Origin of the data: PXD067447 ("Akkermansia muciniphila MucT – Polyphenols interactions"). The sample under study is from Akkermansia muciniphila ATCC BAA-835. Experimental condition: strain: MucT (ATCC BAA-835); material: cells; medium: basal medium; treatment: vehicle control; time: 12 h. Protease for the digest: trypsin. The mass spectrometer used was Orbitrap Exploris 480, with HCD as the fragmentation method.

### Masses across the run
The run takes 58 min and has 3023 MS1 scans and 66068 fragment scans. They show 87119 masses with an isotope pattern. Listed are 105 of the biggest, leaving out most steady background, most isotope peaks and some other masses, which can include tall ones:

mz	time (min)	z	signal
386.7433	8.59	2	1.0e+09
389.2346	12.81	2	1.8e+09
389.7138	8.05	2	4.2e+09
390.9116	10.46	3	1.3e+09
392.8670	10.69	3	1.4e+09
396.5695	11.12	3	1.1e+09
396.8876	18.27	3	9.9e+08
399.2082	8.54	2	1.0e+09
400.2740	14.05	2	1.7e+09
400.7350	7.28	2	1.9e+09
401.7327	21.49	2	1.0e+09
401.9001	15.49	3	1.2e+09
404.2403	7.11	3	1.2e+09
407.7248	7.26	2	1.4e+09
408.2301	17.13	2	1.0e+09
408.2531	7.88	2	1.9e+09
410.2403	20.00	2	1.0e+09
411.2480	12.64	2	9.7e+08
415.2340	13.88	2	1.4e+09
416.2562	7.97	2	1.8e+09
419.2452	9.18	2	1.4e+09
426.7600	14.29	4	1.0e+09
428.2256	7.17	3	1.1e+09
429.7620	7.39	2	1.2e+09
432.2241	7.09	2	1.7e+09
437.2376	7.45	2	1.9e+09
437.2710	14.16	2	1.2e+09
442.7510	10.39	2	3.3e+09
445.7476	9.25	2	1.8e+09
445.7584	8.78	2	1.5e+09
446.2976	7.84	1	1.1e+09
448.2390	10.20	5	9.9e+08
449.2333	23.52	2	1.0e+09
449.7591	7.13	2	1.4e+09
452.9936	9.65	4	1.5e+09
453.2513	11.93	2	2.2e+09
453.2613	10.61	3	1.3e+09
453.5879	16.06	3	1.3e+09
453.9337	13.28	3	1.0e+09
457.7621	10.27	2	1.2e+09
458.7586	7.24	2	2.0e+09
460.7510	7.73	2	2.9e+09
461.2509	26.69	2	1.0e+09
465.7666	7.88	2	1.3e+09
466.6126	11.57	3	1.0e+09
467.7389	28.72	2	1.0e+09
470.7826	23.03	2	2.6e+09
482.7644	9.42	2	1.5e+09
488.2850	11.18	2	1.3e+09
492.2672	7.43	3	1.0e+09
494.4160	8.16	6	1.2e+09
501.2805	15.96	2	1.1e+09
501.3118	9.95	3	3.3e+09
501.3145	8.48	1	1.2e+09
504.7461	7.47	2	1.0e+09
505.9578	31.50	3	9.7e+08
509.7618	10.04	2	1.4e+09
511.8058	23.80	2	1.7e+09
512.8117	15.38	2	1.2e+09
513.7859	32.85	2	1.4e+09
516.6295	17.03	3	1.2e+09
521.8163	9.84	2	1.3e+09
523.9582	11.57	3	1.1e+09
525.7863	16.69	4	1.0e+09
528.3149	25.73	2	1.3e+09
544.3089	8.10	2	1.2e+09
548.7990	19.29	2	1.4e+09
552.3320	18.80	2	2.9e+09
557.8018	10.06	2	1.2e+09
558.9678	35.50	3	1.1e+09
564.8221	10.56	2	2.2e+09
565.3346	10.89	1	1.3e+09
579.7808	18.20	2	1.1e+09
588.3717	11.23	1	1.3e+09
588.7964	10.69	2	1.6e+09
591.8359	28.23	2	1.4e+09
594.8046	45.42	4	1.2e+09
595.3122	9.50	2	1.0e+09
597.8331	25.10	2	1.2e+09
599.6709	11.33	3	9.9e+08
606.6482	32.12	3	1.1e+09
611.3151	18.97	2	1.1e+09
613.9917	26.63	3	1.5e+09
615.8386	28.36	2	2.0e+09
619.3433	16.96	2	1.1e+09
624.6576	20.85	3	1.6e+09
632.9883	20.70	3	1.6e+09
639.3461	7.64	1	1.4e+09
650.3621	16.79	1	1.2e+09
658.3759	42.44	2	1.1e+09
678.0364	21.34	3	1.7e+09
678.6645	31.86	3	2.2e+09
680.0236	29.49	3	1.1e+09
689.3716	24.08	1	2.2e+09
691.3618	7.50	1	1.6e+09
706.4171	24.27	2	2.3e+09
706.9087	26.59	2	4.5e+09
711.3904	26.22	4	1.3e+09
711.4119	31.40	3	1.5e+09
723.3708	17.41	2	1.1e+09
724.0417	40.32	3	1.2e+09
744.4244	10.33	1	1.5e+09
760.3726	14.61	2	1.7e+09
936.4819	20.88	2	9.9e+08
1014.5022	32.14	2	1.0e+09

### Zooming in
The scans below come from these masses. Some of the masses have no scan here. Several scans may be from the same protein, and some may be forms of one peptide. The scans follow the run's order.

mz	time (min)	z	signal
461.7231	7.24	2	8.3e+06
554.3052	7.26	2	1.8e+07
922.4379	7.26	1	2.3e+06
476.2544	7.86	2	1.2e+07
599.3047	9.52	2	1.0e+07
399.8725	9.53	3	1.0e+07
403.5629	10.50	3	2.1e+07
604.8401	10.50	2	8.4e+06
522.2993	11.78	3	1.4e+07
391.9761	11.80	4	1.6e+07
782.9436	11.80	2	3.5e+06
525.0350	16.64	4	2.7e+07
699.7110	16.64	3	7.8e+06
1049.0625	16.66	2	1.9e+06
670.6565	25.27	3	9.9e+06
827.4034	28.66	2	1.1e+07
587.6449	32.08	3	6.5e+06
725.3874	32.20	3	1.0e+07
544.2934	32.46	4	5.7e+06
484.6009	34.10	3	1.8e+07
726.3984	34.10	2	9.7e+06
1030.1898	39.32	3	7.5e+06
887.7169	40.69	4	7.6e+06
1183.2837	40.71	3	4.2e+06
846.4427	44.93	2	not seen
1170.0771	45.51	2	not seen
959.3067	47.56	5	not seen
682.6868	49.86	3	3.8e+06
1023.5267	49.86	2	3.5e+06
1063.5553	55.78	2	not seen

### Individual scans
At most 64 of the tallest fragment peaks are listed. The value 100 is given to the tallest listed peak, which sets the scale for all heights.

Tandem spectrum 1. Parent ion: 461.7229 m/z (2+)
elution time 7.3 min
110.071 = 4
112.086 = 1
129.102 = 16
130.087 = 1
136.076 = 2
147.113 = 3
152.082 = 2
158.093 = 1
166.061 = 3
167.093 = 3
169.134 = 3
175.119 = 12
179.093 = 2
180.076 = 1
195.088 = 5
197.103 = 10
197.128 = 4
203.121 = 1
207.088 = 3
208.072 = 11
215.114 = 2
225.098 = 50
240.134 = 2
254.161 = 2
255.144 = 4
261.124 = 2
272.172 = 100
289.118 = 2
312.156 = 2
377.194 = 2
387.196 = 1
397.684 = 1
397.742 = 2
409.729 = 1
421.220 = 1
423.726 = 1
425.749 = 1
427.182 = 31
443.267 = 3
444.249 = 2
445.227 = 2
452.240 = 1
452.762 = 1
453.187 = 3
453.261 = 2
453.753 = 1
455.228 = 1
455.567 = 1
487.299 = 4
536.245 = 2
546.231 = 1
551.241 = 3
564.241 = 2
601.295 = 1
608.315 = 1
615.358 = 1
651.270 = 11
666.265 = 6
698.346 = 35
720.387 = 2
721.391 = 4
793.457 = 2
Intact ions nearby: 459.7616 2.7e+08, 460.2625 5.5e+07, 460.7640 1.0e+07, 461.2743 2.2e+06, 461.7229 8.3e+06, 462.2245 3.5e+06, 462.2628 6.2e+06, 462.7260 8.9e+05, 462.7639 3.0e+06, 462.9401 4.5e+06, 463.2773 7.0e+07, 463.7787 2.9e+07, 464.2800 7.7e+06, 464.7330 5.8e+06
Identified fragments: 110.071 (imm(H)), 112.086 (imm(R-NH3)), 158.093 (y1-NH3), 169.134 (PV-CO internal), 175.119 (y1), 197.103 (a2), 197.128 (PV internal), 207.088 (b2-H2O), 225.098 (b2), 254.161 (y2-H2O), 255.144 (y2-NH3), 272.172 (y2), 312.156 (PVD internal), 387.196 (y3), 421.220 (b4), 427.182 (PVDD internal), 536.245 (b5), 601.295 (y5), 651.270 (b6), 698.346 (y6)
Possible peptides: {"SHPVDDPR": 0.99}

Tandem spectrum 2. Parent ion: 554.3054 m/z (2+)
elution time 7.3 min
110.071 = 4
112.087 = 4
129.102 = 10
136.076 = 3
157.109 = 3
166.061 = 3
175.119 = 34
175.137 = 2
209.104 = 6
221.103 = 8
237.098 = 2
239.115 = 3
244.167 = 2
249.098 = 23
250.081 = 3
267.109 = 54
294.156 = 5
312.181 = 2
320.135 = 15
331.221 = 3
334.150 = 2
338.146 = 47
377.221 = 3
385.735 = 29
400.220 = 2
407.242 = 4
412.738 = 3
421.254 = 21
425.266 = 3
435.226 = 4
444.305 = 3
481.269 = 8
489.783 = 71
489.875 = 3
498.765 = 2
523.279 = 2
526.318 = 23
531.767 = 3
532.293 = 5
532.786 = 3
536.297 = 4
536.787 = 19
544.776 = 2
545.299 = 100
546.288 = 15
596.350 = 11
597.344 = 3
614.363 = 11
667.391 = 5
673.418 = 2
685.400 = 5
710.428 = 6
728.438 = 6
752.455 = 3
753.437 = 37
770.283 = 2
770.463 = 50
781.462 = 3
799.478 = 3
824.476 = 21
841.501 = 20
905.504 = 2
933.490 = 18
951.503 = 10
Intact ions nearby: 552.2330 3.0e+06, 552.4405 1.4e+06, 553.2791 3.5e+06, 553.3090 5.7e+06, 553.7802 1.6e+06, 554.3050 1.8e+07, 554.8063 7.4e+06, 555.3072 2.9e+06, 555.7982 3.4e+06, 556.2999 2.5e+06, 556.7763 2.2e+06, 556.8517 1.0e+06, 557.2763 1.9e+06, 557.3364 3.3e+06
Identified fragments: 110.071 (imm(H)), 112.087 (imm(R-NH3)), 157.109 (y1-H2O), 175.119 (y1), 209.104 (HA internal), 239.115 (a2), 249.098 (b2-H2O), 267.109 (b2), 320.135 (b3-H2O), 331.221 (y2), 338.146 (b3), 377.221 (y6-NH3^2), 385.735 (y6^2), 412.738 (y7-NH3^2), 421.254 (y7^2), 444.305 (y3), 481.269 (y8-NH3^2), 489.783 (y8^2), 545.299 (precursor-H2O^2), 596.350 (PQTIR internal), 752.455 (y6-H2O), 753.437 (y6-NH3), 770.463 (y6), 824.476 (y7-NH3), 841.501 (y7), 933.490 (b8)
Possible peptides: {"EHAPQTIRR": 0.99}

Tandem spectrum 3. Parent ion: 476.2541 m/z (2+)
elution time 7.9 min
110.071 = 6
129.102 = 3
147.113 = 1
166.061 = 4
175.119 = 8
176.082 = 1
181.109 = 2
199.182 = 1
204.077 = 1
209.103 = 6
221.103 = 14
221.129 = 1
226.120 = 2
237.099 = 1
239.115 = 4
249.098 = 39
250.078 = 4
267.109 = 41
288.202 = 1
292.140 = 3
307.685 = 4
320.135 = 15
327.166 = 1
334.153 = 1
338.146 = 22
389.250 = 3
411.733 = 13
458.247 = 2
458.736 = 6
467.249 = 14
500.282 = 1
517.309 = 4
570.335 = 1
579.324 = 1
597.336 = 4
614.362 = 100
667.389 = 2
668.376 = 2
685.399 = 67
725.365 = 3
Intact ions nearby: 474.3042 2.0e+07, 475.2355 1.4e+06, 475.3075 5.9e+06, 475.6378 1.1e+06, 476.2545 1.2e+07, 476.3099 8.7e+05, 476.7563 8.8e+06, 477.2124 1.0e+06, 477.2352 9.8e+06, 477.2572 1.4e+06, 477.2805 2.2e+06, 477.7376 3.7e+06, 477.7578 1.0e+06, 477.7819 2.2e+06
Relative to scan 2, the neutral mass is about 156.10 Da lighter. The peaks in common include scan 2's b2, b3 and y1. Moved by the same mass, divided by the ion's charge: that scan's y3 to 288.202 (y2 here), y6 to 614.362 (y5 here), y6^2 to 307.685 (y5^2 here), y7 to 685.399 (y6 here), y8^2 to 411.733 (y7^2 here).
Identified fragments: 110.071 (imm(H)), 175.119 (y1), 181.109 (HA-CO internal), 209.103 (HA internal), 226.120 (PQ internal), 239.115 (a2), 249.098 (b2-H2O), 267.109 (b2), 288.202 (y2), 307.685 (y5^2), 320.135 (b3-H2O), 327.166 (PQT internal), 338.146 (b3), 389.250 (y3), 411.733 (y7^2), 467.249 (precursor-H2O^2), 500.282 (y4-NH3), 517.309 (y4), 597.336 (y5-NH3), 614.362 (y5), 667.389 (y6-H2O), 668.376 (y6-NH3), 685.399 (y6)
Possible peptides: {"EHAPQTIR": 0.99}

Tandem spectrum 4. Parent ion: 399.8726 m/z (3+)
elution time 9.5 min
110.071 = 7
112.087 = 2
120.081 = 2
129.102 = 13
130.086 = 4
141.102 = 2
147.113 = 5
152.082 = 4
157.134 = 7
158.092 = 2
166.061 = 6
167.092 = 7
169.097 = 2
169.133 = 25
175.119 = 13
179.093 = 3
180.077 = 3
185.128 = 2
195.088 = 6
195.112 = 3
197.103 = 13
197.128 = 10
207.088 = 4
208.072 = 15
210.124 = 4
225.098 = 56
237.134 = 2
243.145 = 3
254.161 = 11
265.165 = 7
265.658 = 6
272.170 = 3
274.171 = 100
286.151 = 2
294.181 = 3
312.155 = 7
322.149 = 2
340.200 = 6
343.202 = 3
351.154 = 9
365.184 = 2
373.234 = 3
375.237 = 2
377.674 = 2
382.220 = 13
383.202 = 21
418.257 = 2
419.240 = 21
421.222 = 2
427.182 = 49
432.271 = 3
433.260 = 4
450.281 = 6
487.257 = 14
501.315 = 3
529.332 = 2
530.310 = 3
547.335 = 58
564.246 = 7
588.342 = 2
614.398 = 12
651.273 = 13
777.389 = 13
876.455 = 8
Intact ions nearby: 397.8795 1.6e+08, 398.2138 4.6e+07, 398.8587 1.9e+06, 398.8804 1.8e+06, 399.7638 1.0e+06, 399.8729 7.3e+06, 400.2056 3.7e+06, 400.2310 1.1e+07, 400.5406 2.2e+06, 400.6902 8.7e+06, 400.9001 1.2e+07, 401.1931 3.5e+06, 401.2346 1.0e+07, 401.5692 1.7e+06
Relative to scan 1, this peptide measures about 275.16 Da heavier. The peaks in common include scan 1's b2, b4 and b6. Shifted by that mass: that scan's y1 to 450.281 (y3 here), y2 to 547.335 (y4 here), y5 to 876.455 (y7 here).
Identified fragments: 110.071 (imm(H)), 112.087 (imm(R-NH3)), 120.081 (imm(F)), 129.102 (y1-H2O), 130.086 (y1-NH3), 147.113 (y1), 169.133 (PV-CO internal), 197.103 (a2), 197.128 (PV internal), 207.088 (b2-H2O), 225.098 (b2), 254.161 (PR internal), 265.658 (y4-NH3^2), 274.171 (y4^2), 294.181 (y2), 312.155 (PVD internal), 322.149 (b3), 421.222 (b4), 427.182 (PVDD internal), 432.271 (y3-H2O), 433.260 (y3-NH3), 450.281 (y3), 487.257 (y8^2), 530.310 (y4-NH3), 547.335 (y4), 651.273 (b6), 777.389 (y6), 876.455 (y7)
Possible peptides: {"SHPVDDPRFK": 0.99}

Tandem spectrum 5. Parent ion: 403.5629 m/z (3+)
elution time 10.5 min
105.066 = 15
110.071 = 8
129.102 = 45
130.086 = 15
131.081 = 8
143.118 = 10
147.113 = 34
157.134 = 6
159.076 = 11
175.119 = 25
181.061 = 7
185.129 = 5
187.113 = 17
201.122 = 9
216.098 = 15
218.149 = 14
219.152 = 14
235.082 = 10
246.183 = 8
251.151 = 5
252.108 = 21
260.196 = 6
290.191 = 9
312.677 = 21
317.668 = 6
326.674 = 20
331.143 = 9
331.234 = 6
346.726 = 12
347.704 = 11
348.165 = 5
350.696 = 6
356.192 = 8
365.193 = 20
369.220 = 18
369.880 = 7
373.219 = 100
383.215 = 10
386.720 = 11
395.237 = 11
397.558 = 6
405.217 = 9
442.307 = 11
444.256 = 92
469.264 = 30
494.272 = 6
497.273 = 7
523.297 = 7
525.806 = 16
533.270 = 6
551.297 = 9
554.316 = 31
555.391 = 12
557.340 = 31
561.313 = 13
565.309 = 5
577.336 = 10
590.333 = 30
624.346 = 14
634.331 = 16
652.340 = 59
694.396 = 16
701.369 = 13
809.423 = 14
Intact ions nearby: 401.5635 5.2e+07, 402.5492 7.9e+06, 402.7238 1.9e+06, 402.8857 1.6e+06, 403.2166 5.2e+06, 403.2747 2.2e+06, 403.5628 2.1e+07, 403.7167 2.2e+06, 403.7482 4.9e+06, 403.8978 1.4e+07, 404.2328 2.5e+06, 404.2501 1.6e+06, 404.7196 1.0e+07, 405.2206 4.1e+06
Identified fragments: 110.071 (imm(H)), 131.081 (a2), 157.134 (LA-CO internal), 159.076 (b2), 175.119 (y1), 185.129 (LA internal), 187.113 (y3^2), 251.151 (HL internal), 317.668 (b6-H2O^2), 326.674 (b6^2), 347.704 (y6^2), 356.192 (y3-NH3), 369.880 (y10^3), 373.219 (y3), 383.215 (b7^2), 397.558 (precursor-H2O^3), 405.217 (y7^2), 444.256 (y4), 469.264 (y8^2), 494.272 (LKDH internal), 497.273 (b5-H2O), 525.806 (y9^2), 554.316 (y10^2), 557.340 (y5), 624.346 (a6), 634.331 (b6-H2O), 652.340 (b6), 694.396 (y6), 809.423 (y7)
Possible peptides: {"TGLKDHLAPTR": 0.99}

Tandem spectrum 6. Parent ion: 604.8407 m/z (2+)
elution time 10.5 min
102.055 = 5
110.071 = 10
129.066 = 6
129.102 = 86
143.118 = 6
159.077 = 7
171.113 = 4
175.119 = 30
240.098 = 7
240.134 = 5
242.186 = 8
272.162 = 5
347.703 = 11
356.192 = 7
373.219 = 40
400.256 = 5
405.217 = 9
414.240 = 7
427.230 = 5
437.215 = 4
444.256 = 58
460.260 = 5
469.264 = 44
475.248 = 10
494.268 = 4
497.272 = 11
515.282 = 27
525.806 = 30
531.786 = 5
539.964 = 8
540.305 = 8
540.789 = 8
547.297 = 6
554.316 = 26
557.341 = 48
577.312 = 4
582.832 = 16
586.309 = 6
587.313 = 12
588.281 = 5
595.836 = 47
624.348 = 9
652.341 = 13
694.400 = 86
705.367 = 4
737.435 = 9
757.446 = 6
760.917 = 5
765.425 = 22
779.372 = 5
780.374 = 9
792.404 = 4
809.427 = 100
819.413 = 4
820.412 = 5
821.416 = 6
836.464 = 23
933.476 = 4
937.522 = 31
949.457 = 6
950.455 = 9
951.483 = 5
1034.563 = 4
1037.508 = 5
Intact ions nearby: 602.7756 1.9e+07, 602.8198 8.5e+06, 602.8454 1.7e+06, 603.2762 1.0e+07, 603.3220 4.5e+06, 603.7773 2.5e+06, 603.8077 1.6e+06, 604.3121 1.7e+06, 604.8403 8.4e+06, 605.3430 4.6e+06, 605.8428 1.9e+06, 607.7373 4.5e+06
Same neutral mass as scan 5, at another charge and at about the same time. Shared peaks include that scan's y5, y6, y6^2, y7, y7^2, y8^2, y9^2 and y10^2.
Identified fragments: 110.071 (imm(H)), 143.118 (GL-CO internal), 159.077 (b2), 171.113 (GL internal), 175.119 (y1), 242.186 (LK internal), 272.162 (b3), 347.703 (y6^2), 356.192 (y3-NH3), 373.219 (y3), 400.256 (b4), 405.217 (y7^2), 427.230 (y4-NH3), 437.215 (DHLA internal), 444.256 (y4), 460.260 (y8-H2O^2), 469.264 (y8^2), 497.272 (b5-H2O), 515.282 (b5), 525.806 (y9^2), 554.316 (y10^2), 557.341 (y5), 595.836 (precursor-H2O^2), 624.348 (a6), 652.341 (b6), 694.400 (y6), 737.435 (a7), 765.425 (b7), 792.404 (y7-NH3), 809.427 (y7), 836.464 (b8), 937.522 (y8), 1034.563 (b10)
Possible peptides: {"TGLKDHLAPTR": 0.99}

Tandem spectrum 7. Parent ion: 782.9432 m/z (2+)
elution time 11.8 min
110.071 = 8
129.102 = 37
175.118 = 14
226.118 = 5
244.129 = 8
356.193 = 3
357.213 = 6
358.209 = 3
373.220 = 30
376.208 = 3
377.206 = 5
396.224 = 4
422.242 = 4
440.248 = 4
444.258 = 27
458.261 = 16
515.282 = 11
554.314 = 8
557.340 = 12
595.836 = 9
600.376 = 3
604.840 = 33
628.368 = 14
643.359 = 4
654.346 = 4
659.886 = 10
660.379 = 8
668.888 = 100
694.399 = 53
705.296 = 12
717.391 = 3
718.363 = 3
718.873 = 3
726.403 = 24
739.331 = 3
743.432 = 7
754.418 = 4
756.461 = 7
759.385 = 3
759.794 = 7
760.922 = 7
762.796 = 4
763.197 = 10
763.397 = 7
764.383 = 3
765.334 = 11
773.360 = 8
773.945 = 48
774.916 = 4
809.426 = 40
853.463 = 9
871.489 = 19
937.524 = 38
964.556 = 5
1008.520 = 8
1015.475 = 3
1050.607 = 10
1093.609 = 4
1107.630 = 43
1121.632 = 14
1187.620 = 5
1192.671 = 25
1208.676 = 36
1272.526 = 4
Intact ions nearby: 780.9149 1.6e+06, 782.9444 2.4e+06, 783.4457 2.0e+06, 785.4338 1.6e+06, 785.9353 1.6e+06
Against scan 5, the neutral mass is about 356.20 Da heavier. The peaks in common include that scan's y1, y3, y4, y5, y6, y7 and y10^2. Shifted by that mass: scan 5's b2 to 515.282 (b5 here).
Identified fragments: 110.071 (imm(H)), 175.118 (y1), 244.129 (DK internal), 356.193 (y3-NH3), 357.213 (b3), 373.220 (y3), 440.248 (b4-H2O), 444.258 (y4), 458.261 (b4), 515.282 (b5), 554.314 (y10^2), 557.340 (y5), 595.836 (y11-H2O^2), 600.376 (a6), 604.840 (y11^2), 628.368 (b6), 659.886 (y12-H2O^2), 660.379 (y12-NH3^2), 668.888 (y12^2), 694.399 (y6), 717.391 (y13-H2O^2), 726.403 (y13^2), 756.461 (b7), 773.945 (precursor-H2O^2), 809.426 (y7), 871.489 (b8), 937.524 (y8), 1050.607 (y9), 1107.630 (y10), 1121.632 (b10), 1192.671 (b11), 1208.676 (y11)
Possible peptides: {"LDKTGLKDHLAPTR": 0.99}

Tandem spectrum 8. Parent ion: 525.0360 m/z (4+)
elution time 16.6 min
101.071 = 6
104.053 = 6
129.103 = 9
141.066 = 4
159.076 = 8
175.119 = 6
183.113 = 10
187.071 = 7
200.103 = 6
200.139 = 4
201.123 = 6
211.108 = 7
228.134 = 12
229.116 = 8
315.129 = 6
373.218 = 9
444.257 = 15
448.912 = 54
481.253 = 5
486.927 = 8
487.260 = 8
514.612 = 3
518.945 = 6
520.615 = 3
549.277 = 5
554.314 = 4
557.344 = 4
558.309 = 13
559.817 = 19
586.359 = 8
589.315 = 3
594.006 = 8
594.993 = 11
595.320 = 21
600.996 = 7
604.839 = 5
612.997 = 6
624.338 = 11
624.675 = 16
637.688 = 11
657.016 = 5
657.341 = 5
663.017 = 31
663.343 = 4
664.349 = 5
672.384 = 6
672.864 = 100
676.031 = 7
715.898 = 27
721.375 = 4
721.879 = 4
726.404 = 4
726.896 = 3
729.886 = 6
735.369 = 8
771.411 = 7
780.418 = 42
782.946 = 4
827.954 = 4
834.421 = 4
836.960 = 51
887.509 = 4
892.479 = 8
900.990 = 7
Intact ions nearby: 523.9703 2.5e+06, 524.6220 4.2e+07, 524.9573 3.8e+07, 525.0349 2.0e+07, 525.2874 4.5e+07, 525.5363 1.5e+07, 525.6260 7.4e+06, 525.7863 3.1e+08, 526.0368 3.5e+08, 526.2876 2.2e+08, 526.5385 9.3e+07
Against scan 7, the neutral mass is about 532.24 Da heavier. Recurring here: scan 7's y1, y3, y4, y5, y10^2, y11^2 and y13^2.
Identified fragments: 104.053 (imm(M)), 159.076 (a2), 175.119 (y1), 187.071 (b2), 373.218 (y3), 444.257 (y4), 554.314 (y10^2), 557.344 (y5), 594.006 (y16^3), 604.839 (y11^2), 637.688 (y17^3), 676.031 (y18^3), 726.404 (y13^2), 782.946 (y14^2)
Possible peptides: {"ADMSKLDKTGLKDHLAPTR": 0.90}

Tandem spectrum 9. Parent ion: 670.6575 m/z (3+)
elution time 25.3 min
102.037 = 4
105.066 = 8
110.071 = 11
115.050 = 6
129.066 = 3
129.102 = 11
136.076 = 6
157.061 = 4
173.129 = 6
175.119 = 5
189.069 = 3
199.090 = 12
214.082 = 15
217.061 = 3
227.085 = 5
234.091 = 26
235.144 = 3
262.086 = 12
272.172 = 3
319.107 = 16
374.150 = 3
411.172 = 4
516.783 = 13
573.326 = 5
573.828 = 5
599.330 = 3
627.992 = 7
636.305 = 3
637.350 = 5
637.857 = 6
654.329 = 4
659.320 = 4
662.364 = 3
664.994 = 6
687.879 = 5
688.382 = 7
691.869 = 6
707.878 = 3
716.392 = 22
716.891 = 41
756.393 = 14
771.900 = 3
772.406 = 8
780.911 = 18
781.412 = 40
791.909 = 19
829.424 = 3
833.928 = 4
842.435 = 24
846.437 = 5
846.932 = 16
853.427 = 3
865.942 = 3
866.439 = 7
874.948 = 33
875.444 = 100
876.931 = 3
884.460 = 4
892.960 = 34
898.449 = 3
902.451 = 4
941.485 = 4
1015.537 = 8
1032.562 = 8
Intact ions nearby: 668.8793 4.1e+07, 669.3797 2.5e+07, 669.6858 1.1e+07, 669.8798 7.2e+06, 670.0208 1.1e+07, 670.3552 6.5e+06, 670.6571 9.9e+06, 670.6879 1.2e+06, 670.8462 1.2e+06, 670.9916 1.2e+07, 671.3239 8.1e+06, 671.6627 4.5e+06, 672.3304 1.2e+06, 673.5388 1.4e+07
Identified fragments: none made
Possible peptides: unknown

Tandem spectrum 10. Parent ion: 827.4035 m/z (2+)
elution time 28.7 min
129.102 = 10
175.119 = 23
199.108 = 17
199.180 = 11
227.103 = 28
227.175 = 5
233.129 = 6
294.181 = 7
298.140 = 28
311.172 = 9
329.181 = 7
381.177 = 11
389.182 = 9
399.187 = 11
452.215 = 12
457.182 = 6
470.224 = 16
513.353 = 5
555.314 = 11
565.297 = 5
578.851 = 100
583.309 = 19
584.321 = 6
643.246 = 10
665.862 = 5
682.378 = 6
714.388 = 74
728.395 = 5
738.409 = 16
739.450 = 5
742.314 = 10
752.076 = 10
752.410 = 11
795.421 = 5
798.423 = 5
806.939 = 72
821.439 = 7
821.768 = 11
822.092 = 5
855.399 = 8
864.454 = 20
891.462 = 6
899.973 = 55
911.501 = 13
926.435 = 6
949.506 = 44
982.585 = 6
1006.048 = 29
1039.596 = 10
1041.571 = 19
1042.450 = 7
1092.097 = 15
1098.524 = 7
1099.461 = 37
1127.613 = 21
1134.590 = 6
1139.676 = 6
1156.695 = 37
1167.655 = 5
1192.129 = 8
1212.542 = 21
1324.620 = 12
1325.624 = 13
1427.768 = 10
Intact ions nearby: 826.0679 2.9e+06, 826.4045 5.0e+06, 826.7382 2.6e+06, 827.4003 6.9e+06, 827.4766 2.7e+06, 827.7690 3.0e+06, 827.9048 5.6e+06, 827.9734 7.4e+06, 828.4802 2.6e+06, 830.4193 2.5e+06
Identified fragments: 175.119 (y1), 311.172 (b4-H2O), 329.181 (b4), 389.182 (y4-NH3), 738.409 (b9-H2O), 1042.450 (y10), 1099.461 (y11), 1212.542 (y12), 1325.624 (y13)
Possible peptides: {"GASIILGGSNFGC[Propionamide]GSSR": 0.35}

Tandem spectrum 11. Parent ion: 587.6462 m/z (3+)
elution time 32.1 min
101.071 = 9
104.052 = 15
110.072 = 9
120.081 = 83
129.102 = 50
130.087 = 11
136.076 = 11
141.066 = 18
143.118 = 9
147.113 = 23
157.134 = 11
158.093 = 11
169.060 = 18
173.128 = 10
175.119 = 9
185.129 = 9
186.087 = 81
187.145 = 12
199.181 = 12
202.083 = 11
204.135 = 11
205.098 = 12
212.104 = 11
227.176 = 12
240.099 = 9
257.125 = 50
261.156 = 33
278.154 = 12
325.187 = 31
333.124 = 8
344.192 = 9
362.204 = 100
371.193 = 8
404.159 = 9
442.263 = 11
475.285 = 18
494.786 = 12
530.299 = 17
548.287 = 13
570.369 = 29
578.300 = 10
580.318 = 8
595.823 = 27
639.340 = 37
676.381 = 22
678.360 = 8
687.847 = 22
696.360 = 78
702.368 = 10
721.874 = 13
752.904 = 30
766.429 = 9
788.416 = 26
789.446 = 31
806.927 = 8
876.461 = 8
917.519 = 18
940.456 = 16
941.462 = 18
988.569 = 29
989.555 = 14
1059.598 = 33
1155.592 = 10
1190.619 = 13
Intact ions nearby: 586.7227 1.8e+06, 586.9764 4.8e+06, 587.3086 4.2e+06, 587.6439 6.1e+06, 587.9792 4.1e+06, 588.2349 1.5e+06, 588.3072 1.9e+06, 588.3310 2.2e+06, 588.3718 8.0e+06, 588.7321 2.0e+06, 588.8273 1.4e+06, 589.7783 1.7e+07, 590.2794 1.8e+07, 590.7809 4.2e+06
Identified fragments: 101.071 (imm(Q)), 104.052 (imm(M)), 129.102 (y1-H2O), 130.087 (y1-NH3), 147.113 (y1), 157.134 (AL-CO internal), 158.093 (a2), 169.060 (b2-NH3), 185.129 (AL internal), 186.087 (b2), 202.083 (NS internal), 240.099 (b3-NH3), 257.125 (b3), 278.154 (y2), 333.124 (NSM internal), 404.159 (NSMA internal), 494.786 (y9^2), 530.299 (y10^2), 548.287 (y5), 595.823 (y11^2), 639.340 (y12^2), 676.381 (y6), 687.847 (y13-NH3^2), 696.360 (y13^2), 752.904 (y14^2), 788.416 (y15^2), 917.519 (y8), 988.569 (y9), 1059.598 (y10)
Possible peptides: {"ANALNSMAAQIKQAAMK": 0.99}

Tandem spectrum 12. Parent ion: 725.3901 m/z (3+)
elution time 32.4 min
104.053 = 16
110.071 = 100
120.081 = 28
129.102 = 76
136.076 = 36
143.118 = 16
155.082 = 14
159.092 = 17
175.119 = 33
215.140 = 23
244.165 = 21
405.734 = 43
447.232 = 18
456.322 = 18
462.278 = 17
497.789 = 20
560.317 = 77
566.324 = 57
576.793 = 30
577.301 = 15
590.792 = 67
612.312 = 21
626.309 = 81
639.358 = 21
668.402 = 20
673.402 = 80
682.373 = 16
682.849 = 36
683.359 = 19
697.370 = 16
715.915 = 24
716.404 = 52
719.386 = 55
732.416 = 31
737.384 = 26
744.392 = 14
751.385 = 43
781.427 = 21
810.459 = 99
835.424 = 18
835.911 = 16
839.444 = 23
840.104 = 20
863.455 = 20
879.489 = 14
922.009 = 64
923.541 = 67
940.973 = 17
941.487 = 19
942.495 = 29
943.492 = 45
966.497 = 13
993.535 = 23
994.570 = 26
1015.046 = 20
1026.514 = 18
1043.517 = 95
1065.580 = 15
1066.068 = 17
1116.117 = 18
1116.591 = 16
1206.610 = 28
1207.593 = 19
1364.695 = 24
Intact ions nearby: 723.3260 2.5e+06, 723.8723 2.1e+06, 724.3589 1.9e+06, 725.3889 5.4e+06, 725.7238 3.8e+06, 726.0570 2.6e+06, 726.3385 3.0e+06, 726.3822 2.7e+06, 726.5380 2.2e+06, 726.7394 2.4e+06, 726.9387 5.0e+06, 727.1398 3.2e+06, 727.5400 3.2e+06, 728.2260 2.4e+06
Identified fragments: 110.071 (imm(H)), 120.081 (imm(F)), 175.119 (y1), 215.140 (a2), 405.734 (y7^2), 447.232 (y4), 462.278 (y8^2), 497.789 (y9^2), 560.317 (y5), 566.324 (y10^2), 590.792 (b10^2), 626.309 (b11^2), 673.402 (y6), 682.373 (y18^3), 682.849 (b12^2), 697.370 (y12^2), 719.386 (precursor-H2O^3), 751.385 (b13^2), 781.427 (b7), 810.459 (y7), 923.541 (y8), 994.570 (y9), 1043.517 (b9), 1364.695 (b12)
Possible peptides: {"EIGIRPDFDHALHILNTGR": 0.99}

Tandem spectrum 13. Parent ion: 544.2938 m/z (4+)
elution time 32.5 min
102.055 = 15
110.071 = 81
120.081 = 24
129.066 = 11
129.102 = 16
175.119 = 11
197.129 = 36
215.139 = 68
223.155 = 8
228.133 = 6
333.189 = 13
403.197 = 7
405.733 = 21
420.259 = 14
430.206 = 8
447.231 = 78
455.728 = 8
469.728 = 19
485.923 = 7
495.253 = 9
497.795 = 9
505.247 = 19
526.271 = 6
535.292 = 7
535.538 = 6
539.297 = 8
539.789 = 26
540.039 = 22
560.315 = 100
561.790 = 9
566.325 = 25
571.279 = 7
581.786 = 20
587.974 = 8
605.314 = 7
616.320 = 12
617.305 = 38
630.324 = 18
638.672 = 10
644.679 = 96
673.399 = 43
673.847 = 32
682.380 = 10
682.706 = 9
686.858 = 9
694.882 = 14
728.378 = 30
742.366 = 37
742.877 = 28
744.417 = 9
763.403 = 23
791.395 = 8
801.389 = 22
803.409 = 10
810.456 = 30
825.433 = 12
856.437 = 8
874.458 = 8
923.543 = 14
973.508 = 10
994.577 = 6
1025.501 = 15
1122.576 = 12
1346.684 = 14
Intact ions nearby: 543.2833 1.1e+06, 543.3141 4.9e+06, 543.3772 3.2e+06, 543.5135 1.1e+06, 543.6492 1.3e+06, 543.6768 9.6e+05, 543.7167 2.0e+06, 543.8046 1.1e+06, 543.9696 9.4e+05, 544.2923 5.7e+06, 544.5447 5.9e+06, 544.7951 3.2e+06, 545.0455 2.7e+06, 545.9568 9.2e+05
The same neutral mass as scan 12, in a different charge state and at about the same time. Recurring here: scan 12's y6, y7, y7^2, y8, y9, y9^2, y10^2 and y18^3.
Identified fragments: 102.055 (a1), 110.071 (imm(H)), 120.081 (imm(F)), 175.119 (y1), 215.139 (a2), 228.133 (LN internal), 333.189 (y3), 405.733 (y7^2), 430.206 (y4-NH3), 447.231 (y4), 497.795 (y9^2), 539.789 (precursor-H2O^4), 540.039 (precursor-NH3^4), 560.315 (y5), 566.325 (y10^2), 581.786 (b10-H2O^2), 587.974 (y15^3), 617.305 (b11-H2O^2), 644.679 (y17^3), 673.399 (y6), 673.847 (b12-H2O^2), 682.380 (y18^3), 742.877 (b13-NH3^2), 763.403 (b7-H2O), 803.409 (y14^2), 810.456 (y7), 923.543 (y8), 994.577 (y9), 1025.501 (b9-H2O), 1346.684 (b12-H2O)
Possible peptides: {"EIGIRPDFDHALHILNTGR": 0.99}

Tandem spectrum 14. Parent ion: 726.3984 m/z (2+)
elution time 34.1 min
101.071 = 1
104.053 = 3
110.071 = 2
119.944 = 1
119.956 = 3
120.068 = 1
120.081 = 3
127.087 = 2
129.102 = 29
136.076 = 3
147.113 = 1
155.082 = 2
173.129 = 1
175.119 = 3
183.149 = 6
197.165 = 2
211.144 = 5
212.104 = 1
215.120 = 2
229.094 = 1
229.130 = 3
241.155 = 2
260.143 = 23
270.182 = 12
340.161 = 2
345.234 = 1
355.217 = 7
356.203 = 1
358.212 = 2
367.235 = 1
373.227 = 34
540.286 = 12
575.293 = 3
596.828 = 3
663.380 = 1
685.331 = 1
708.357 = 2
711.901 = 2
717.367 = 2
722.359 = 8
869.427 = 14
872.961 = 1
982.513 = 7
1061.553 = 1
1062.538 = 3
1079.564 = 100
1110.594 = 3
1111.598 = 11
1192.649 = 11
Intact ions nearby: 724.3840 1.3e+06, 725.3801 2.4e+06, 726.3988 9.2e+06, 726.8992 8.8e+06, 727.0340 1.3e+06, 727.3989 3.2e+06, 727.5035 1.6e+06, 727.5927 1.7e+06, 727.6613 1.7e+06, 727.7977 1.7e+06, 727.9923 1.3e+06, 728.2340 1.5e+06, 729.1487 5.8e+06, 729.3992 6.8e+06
Identified fragments: 104.053 (imm(M)), 120.081 (imm(F)), 175.119 (y1), 183.149 (IP-CO internal), 211.144 (IP internal), 229.094 (NN internal), 229.130 (y2-NH3), 260.143 (b2), 345.234 (a3), 355.217 (b3-H2O), 356.203 (b3-NH3), 358.212 (PLF internal), 373.227 (b3), 540.286 (y9^2), 575.293 (y5), 596.828 (y10^2), 722.359 (y6), 869.427 (y7), 982.513 (y8), 1061.553 (y9-H2O), 1062.538 (y9-NH3), 1079.564 (y9), 1192.649 (y10)
Possible peptides: {"MKIPLFFNNTAR": 0.99}

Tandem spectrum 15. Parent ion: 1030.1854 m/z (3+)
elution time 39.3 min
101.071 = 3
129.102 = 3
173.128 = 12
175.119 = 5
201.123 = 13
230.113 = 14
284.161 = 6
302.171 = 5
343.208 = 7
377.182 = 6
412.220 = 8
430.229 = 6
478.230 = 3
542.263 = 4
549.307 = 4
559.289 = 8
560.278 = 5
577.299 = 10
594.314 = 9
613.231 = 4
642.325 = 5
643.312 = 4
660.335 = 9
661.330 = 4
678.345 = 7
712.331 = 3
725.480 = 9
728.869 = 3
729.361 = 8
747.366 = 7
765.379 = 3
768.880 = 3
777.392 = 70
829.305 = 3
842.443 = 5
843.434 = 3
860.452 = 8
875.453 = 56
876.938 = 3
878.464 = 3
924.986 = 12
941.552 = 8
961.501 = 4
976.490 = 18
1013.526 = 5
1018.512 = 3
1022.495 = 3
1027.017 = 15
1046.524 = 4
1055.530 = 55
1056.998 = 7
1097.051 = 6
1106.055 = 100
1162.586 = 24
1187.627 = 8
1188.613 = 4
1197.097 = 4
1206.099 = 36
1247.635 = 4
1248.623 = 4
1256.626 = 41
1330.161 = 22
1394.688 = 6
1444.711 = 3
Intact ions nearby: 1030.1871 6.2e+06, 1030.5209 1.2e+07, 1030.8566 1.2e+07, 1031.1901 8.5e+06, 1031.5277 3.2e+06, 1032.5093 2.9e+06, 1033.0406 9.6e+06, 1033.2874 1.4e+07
Identified fragments: 101.071 (imm(Q)), 173.128 (a2), 175.119 (y1), 201.123 (b2), 230.113 (TQ internal), 284.161 (b3-H2O), 302.171 (b3), 343.208 (y3), 377.182 (TQF internal), 412.220 (b4-H2O), 430.229 (b4), 478.230 (TQFT internal), 549.307 (a5), 559.289 (b5-H2O), 560.278 (b5-NH3), 577.299 (b5), 594.314 (y10^2), 613.231 (PGPDMD internal), 643.312 (y11-NH3^2), 660.335 (b6-H2O), 678.345 (b6), 725.480 (y6), 728.869 (y13^2), 747.366 (b7-H2O), 765.379 (b7), 768.880 (y14-NH3^2), 777.392 (y14^2), 860.452 (b8-H2O), 875.453 (y16^2), 878.464 (b8), 924.986 (y17^2), 941.552 (y8), 961.501 (b9-H2O), 976.490 (y18^2), 1018.512 (b10-H2O), 1027.017 (y19^2), 1046.524 (y20-H2O^2), 1055.530 (y20^2), 1097.051 (y21-H2O^2), 1106.055 (y21^2), 1162.586 (y22^2), 1187.627 (y10), 1197.097 (y23-H2O^2), 1206.099 (y23^2), 1247.635 (y24-H2O^2), 1256.626 (y24^2), 1330.161 (y25^2), 1444.711 (y27^2)
Possible peptides: {"SLTQFTSITGTCVPVPGPDMDTDRIIPAR": 0.99}

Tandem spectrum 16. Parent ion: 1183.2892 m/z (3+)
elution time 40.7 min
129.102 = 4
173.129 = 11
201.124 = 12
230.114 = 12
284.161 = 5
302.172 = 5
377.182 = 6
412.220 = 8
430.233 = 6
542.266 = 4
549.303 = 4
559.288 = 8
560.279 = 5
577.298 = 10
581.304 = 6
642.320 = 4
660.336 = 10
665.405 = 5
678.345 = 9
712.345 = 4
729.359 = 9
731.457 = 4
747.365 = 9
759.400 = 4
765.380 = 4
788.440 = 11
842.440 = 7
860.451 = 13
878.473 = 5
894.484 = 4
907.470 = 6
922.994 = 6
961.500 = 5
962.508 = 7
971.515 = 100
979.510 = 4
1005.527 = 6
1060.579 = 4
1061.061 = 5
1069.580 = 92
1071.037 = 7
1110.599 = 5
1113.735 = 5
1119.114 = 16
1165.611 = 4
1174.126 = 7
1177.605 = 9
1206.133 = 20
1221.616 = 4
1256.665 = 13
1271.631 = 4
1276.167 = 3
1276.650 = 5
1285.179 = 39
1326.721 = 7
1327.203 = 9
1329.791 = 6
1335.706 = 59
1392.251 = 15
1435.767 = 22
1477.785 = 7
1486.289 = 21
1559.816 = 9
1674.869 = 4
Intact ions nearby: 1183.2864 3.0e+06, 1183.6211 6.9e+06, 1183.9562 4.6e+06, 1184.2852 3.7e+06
Relative to scan 15, the neutral mass is about 459.31 Da heavier. Recurring here: scan 15's b2, b3, b4, b5, b6, b7 and b8. Moved by the same mass, divided by the ion's charge: scan 15's y18^2 to 1206.133 (y21^2 here), y19^2 to 1256.665 (y22^2 here), y20^2 to 1285.179 (y23^2 here), y21^2 to 1335.706 (y24^2 here), y22^2 to 1392.251 (y25^2 here).
Identified fragments: 129.102 (y1-H2O), 173.129 (a2), 201.124 (b2), 230.114 (TQ internal), 284.161 (b3-H2O), 302.172 (b3), 377.182 (TQF internal), 412.220 (b4-H2O), 430.233 (b4), 549.303 (a5), 559.288 (b5-H2O), 560.279 (b5-NH3), 577.298 (b5), 660.336 (b6-H2O), 665.405 (y11^2), 678.345 (b6), 731.457 (y6), 747.365 (b7-H2O), 765.380 (b7), 788.440 (y13^2), 860.451 (b8-H2O), 878.473 (b8), 894.484 (y15^2), 922.994 (y16^2), 961.500 (b9-H2O), 962.508 (y17-H2O^2), 971.515 (y17^2), 979.510 (b9), 1060.579 (y19-H2O^2), 1061.061 (y19-NH3^2), 1069.580 (y19^2), 1110.599 (y20-NH3^2), 1113.735 (y9), 1119.114 (y20^2), 1177.605 (precursor-NH3^3), 1206.133 (y21^2), 1256.665 (y22^2), 1276.167 (y23-H2O^2), 1276.650 (y23-NH3^2), 1285.179 (y23^2), 1327.203 (y24-NH3^2), 1329.791 (y11), 1335.706 (y24^2), 1392.251 (y25^2), 1435.767 (y26^2), 1477.785 (y27-NH3^2), 1486.289 (y27^2), 1559.816 (y28^2)
Possible peptides: {"SLTQFTSITGTC[Propionamide]VPVPGPDMDTDRIIPARFLK": 0.90}

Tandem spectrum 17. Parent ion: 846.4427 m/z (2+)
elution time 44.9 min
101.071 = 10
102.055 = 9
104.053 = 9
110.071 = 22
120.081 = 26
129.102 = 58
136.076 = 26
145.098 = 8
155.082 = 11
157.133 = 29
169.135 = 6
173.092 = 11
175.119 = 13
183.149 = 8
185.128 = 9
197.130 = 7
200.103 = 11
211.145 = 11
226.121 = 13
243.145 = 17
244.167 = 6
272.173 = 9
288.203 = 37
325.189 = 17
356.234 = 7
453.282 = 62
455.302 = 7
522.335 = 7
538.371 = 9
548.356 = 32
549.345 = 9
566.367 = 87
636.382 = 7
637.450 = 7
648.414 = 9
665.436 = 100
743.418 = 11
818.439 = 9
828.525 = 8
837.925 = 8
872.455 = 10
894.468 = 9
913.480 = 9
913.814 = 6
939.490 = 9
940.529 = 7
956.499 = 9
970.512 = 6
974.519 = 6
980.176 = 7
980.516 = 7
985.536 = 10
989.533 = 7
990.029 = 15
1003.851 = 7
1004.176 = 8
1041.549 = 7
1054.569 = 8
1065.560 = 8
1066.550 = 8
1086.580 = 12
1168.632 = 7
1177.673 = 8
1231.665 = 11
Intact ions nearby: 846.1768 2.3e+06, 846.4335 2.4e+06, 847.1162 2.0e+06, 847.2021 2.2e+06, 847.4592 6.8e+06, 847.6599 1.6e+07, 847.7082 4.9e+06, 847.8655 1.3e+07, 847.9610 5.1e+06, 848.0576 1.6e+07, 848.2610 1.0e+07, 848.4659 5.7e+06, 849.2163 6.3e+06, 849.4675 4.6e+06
Identified fragments: none made
Possible peptides: not identified

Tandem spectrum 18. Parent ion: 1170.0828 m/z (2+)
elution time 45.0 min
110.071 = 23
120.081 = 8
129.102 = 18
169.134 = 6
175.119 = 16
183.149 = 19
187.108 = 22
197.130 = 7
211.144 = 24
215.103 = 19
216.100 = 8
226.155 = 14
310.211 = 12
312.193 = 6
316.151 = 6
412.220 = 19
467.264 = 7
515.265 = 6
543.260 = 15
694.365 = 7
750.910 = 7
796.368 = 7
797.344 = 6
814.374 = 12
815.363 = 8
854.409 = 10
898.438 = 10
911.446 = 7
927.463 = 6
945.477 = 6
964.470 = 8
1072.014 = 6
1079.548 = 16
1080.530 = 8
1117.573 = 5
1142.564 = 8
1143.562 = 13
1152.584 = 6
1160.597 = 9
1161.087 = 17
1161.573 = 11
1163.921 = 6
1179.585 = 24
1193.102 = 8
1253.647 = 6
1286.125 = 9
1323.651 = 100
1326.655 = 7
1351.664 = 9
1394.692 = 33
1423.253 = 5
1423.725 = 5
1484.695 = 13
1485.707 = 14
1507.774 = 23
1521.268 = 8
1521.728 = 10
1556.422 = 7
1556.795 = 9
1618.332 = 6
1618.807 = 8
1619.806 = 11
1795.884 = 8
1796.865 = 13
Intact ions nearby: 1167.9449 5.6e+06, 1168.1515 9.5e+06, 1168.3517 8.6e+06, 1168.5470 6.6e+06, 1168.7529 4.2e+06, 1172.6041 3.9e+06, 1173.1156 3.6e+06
Identified fragments: 120.081 (imm(F)), 175.119 (y1), 814.374 (b8-H2O), 815.363 (b8-NH3), 854.409 (y7), 911.446 (y8), 927.463 (b9-H2O), 945.477 (b9), 964.470 (y9-H2O), 1079.548 (y10), 1161.087 (precursor-H2O^2), 1161.573 (precursor-NH3^2), 1323.651 (y12), 1394.692 (y13), 1507.774 (y14)
Possible peptides: {"ALCNTETVLAPFPAGTMNVFSR": 0.90}

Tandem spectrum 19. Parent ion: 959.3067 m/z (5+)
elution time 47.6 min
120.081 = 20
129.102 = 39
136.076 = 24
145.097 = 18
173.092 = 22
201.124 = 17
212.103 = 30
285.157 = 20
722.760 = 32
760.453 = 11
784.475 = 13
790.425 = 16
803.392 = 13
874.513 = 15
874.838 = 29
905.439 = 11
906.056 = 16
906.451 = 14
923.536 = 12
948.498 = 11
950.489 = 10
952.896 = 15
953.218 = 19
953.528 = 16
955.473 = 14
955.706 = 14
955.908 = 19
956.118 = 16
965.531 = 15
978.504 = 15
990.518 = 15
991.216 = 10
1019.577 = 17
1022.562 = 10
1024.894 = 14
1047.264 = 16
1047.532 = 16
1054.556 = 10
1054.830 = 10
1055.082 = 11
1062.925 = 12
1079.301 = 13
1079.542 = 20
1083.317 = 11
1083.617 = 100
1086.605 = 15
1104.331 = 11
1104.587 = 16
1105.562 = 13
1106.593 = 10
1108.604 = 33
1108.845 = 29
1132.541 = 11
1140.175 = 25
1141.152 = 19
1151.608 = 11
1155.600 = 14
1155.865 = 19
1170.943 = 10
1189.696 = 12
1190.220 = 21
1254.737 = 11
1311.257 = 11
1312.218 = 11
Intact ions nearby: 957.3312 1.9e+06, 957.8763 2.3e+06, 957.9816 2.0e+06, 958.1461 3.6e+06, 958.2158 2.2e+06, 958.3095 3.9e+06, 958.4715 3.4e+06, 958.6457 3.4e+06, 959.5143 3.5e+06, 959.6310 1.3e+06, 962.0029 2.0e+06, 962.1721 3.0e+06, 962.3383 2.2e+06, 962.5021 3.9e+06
Identified fragments: none made
Possible peptides: not identified

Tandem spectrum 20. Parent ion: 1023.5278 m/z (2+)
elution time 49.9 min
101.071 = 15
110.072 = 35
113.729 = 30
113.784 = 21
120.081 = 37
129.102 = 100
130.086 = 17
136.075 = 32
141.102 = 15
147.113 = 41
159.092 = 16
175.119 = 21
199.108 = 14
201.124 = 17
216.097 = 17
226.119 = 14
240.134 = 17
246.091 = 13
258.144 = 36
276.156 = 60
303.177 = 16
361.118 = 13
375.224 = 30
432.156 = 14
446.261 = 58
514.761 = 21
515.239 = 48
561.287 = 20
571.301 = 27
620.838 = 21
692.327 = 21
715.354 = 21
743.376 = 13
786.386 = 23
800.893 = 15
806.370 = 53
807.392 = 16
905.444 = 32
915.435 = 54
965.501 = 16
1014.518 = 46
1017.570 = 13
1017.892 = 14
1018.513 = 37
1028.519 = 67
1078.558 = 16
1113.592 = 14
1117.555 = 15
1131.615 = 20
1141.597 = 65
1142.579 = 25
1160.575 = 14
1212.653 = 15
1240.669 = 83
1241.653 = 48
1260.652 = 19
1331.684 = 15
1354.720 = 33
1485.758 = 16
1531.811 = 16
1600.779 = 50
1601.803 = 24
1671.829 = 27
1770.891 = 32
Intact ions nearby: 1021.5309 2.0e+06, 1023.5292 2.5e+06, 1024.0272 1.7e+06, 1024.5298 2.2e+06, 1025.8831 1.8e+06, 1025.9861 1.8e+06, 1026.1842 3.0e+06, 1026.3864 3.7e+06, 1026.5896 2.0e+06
Identified fragments: 129.102 (y1-H2O), 130.086 (y1-NH3), 147.113 (y1), 159.092 (imm(W)), 201.124 (SI internal), 246.091 (NM internal), 258.144 (y2-H2O), 276.156 (y2), 361.118 (NMD internal), 375.224 (y3), 432.156 (NMDA internal), 446.261 (y4), 514.761 (b9^2), 515.239 (b4), 561.287 (y5), 571.301 (b10^2), 620.838 (b11^2), 692.327 (y6), 715.354 (b6), 743.376 (b13^2), 786.386 (b7), 800.893 (b14^2), 806.370 (y7), 905.444 (y8), 915.435 (b8), 1014.518 (precursor-H2O^2), 1018.513 (y9), 1028.519 (b9), 1113.592 (y10-H2O), 1131.615 (y10), 1141.597 (b10), 1240.669 (b11), 1260.652 (y11), 1331.684 (y12), 1354.720 (b12), 1485.758 (b13), 1531.811 (y14), 1600.779 (b14), 1671.829 (b15), 1770.891 (b16)
Possible peptides: {"GRWDSIAELLVNMDAVEK": 0.90}

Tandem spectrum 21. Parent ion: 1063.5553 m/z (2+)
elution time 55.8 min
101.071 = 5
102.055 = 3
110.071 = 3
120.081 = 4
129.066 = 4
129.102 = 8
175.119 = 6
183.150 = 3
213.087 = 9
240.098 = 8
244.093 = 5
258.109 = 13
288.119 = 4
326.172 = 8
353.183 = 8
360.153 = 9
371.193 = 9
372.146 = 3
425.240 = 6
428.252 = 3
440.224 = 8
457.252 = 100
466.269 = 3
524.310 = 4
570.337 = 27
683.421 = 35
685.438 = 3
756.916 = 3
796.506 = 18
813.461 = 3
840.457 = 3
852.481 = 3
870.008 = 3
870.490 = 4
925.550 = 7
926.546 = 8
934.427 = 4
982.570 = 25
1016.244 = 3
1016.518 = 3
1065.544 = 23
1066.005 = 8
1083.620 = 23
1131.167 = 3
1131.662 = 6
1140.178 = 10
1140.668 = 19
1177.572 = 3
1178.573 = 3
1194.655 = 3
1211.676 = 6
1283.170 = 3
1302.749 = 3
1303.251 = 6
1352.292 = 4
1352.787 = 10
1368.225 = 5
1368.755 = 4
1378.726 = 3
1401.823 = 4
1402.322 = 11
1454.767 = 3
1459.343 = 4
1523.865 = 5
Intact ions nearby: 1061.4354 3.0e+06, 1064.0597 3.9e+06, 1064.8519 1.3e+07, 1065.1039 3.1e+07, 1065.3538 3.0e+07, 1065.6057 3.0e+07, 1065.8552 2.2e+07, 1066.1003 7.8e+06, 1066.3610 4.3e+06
Identified fragments: none made
Possible peptides: unassigned

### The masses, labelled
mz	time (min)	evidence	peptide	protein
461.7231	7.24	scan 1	SHPVDDPR	3-isopropylmalate dehydratase (B2UPW9)
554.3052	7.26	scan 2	EHAPQTIRR	3-isopropylmalate dehydratase (B2UPW9)
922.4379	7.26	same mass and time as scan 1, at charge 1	SHPVDDPR	3-isopropylmalate dehydratase (B2UPW9)
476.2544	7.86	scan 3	EHAPQTIR	3-isopropylmalate dehydratase (B2UPW9)
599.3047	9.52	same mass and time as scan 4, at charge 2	SHPVDDPRFK	3-isopropylmalate dehydratase (B2UPW9)
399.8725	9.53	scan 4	SHPVDDPRFK	3-isopropylmalate dehydratase (B2UPW9)
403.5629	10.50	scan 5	TGLKDHLAPTR	Fe-S metabolism associated SufE (B2UML5)
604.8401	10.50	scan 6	TGLKDHLAPTR	Fe-S metabolism associated SufE (B2UML5)
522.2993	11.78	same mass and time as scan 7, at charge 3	LDKTGLKDHLAPTR	Fe-S metabolism associated SufE (B2UML5)
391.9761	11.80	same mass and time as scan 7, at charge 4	LDKTGLKDHLAPTR	Fe-S metabolism associated SufE (B2UML5)
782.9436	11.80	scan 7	LDKTGLKDHLAPTR	Fe-S metabolism associated SufE (B2UML5)
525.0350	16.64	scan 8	ADMSKLDKTGLKDHLAPTR	Fe-S metabolism associated SufE (B2UML5)
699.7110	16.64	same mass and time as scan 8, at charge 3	ADMSKLDKTGLKDHLAPTR	Fe-S metabolism associated SufE (B2UML5)
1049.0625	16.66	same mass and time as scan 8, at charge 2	ADMSKLDKTGLKDHLAPTR	Fe-S metabolism associated SufE (B2UML5)
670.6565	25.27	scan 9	unknown	-
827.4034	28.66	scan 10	GASIILGGSNFGC[Propionamide]GSSR (only a guess)	3-isopropylmalate dehydratase (B2UPW9), if the peptide is right
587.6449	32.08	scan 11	ANALNSMAAQIKQAAMK	Fe-S metabolism associated SufE (B2UML5)
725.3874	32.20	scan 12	EIGIRPDFDHALHILNTGR	Diacylglycerol kinase catalytic region (B2UM19)
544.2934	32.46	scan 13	EIGIRPDFDHALHILNTGR	Diacylglycerol kinase catalytic region (B2UM19)
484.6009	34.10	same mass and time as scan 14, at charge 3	MKIPLFFNNTAR	Diacylglycerol kinase catalytic region (B2UM19)
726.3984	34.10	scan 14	MKIPLFFNNTAR	Diacylglycerol kinase catalytic region (B2UM19)
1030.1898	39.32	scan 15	SLTQFTSITGTCVPVPGPDMDTDRIIPAR	3-isopropylmalate dehydratase (B2UPW9)
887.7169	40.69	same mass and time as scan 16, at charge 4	SLTQFTSITGTC[Propionamide]VPVPGPDMDTDRIIPARFLK	3-isopropylmalate dehydratase (B2UPW9)
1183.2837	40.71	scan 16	SLTQFTSITGTC[Propionamide]VPVPGPDMDTDRIIPARFLK	3-isopropylmalate dehydratase (B2UPW9)
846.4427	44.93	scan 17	unknown	-
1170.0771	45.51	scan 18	ALCNTETVLAPFPAGTMNVFSR	Diacylglycerol kinase catalytic region (B2UM19)
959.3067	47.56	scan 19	unknown	-
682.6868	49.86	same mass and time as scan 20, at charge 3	GRWDSIAELLVNMDAVEK	3-isopropylmalate dehydratase (B2UPW9)
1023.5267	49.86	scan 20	GRWDSIAELLVNMDAVEK	3-isopropylmalate dehydratase (B2UPW9)
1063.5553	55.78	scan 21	unknown	-

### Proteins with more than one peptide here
- Scans 1, 2, 3, 4, 15, 16 and 20: 7 peptides of 3-isopropylmalate dehydratase (Amuc_0667, B2UPW9). These scans cover residues 2-33, 58-67, 85-93 and 173-190 of its 202 residues. Scan 10 may belong here too.
- Scans 5, 6, 7, 8 and 11: 4 peptides of Fe-S metabolism associated SufE (Amuc_1753, B2UML5). These scans cover residues 99-134 of its 139 residues.
- Scans 12, 13, 14 and 18: 3 peptides of Diacylglycerol kinase catalytic region (Amuc_1643, B2UM19). These scans cover residues 1-12 and 71-111 of its 285 residues.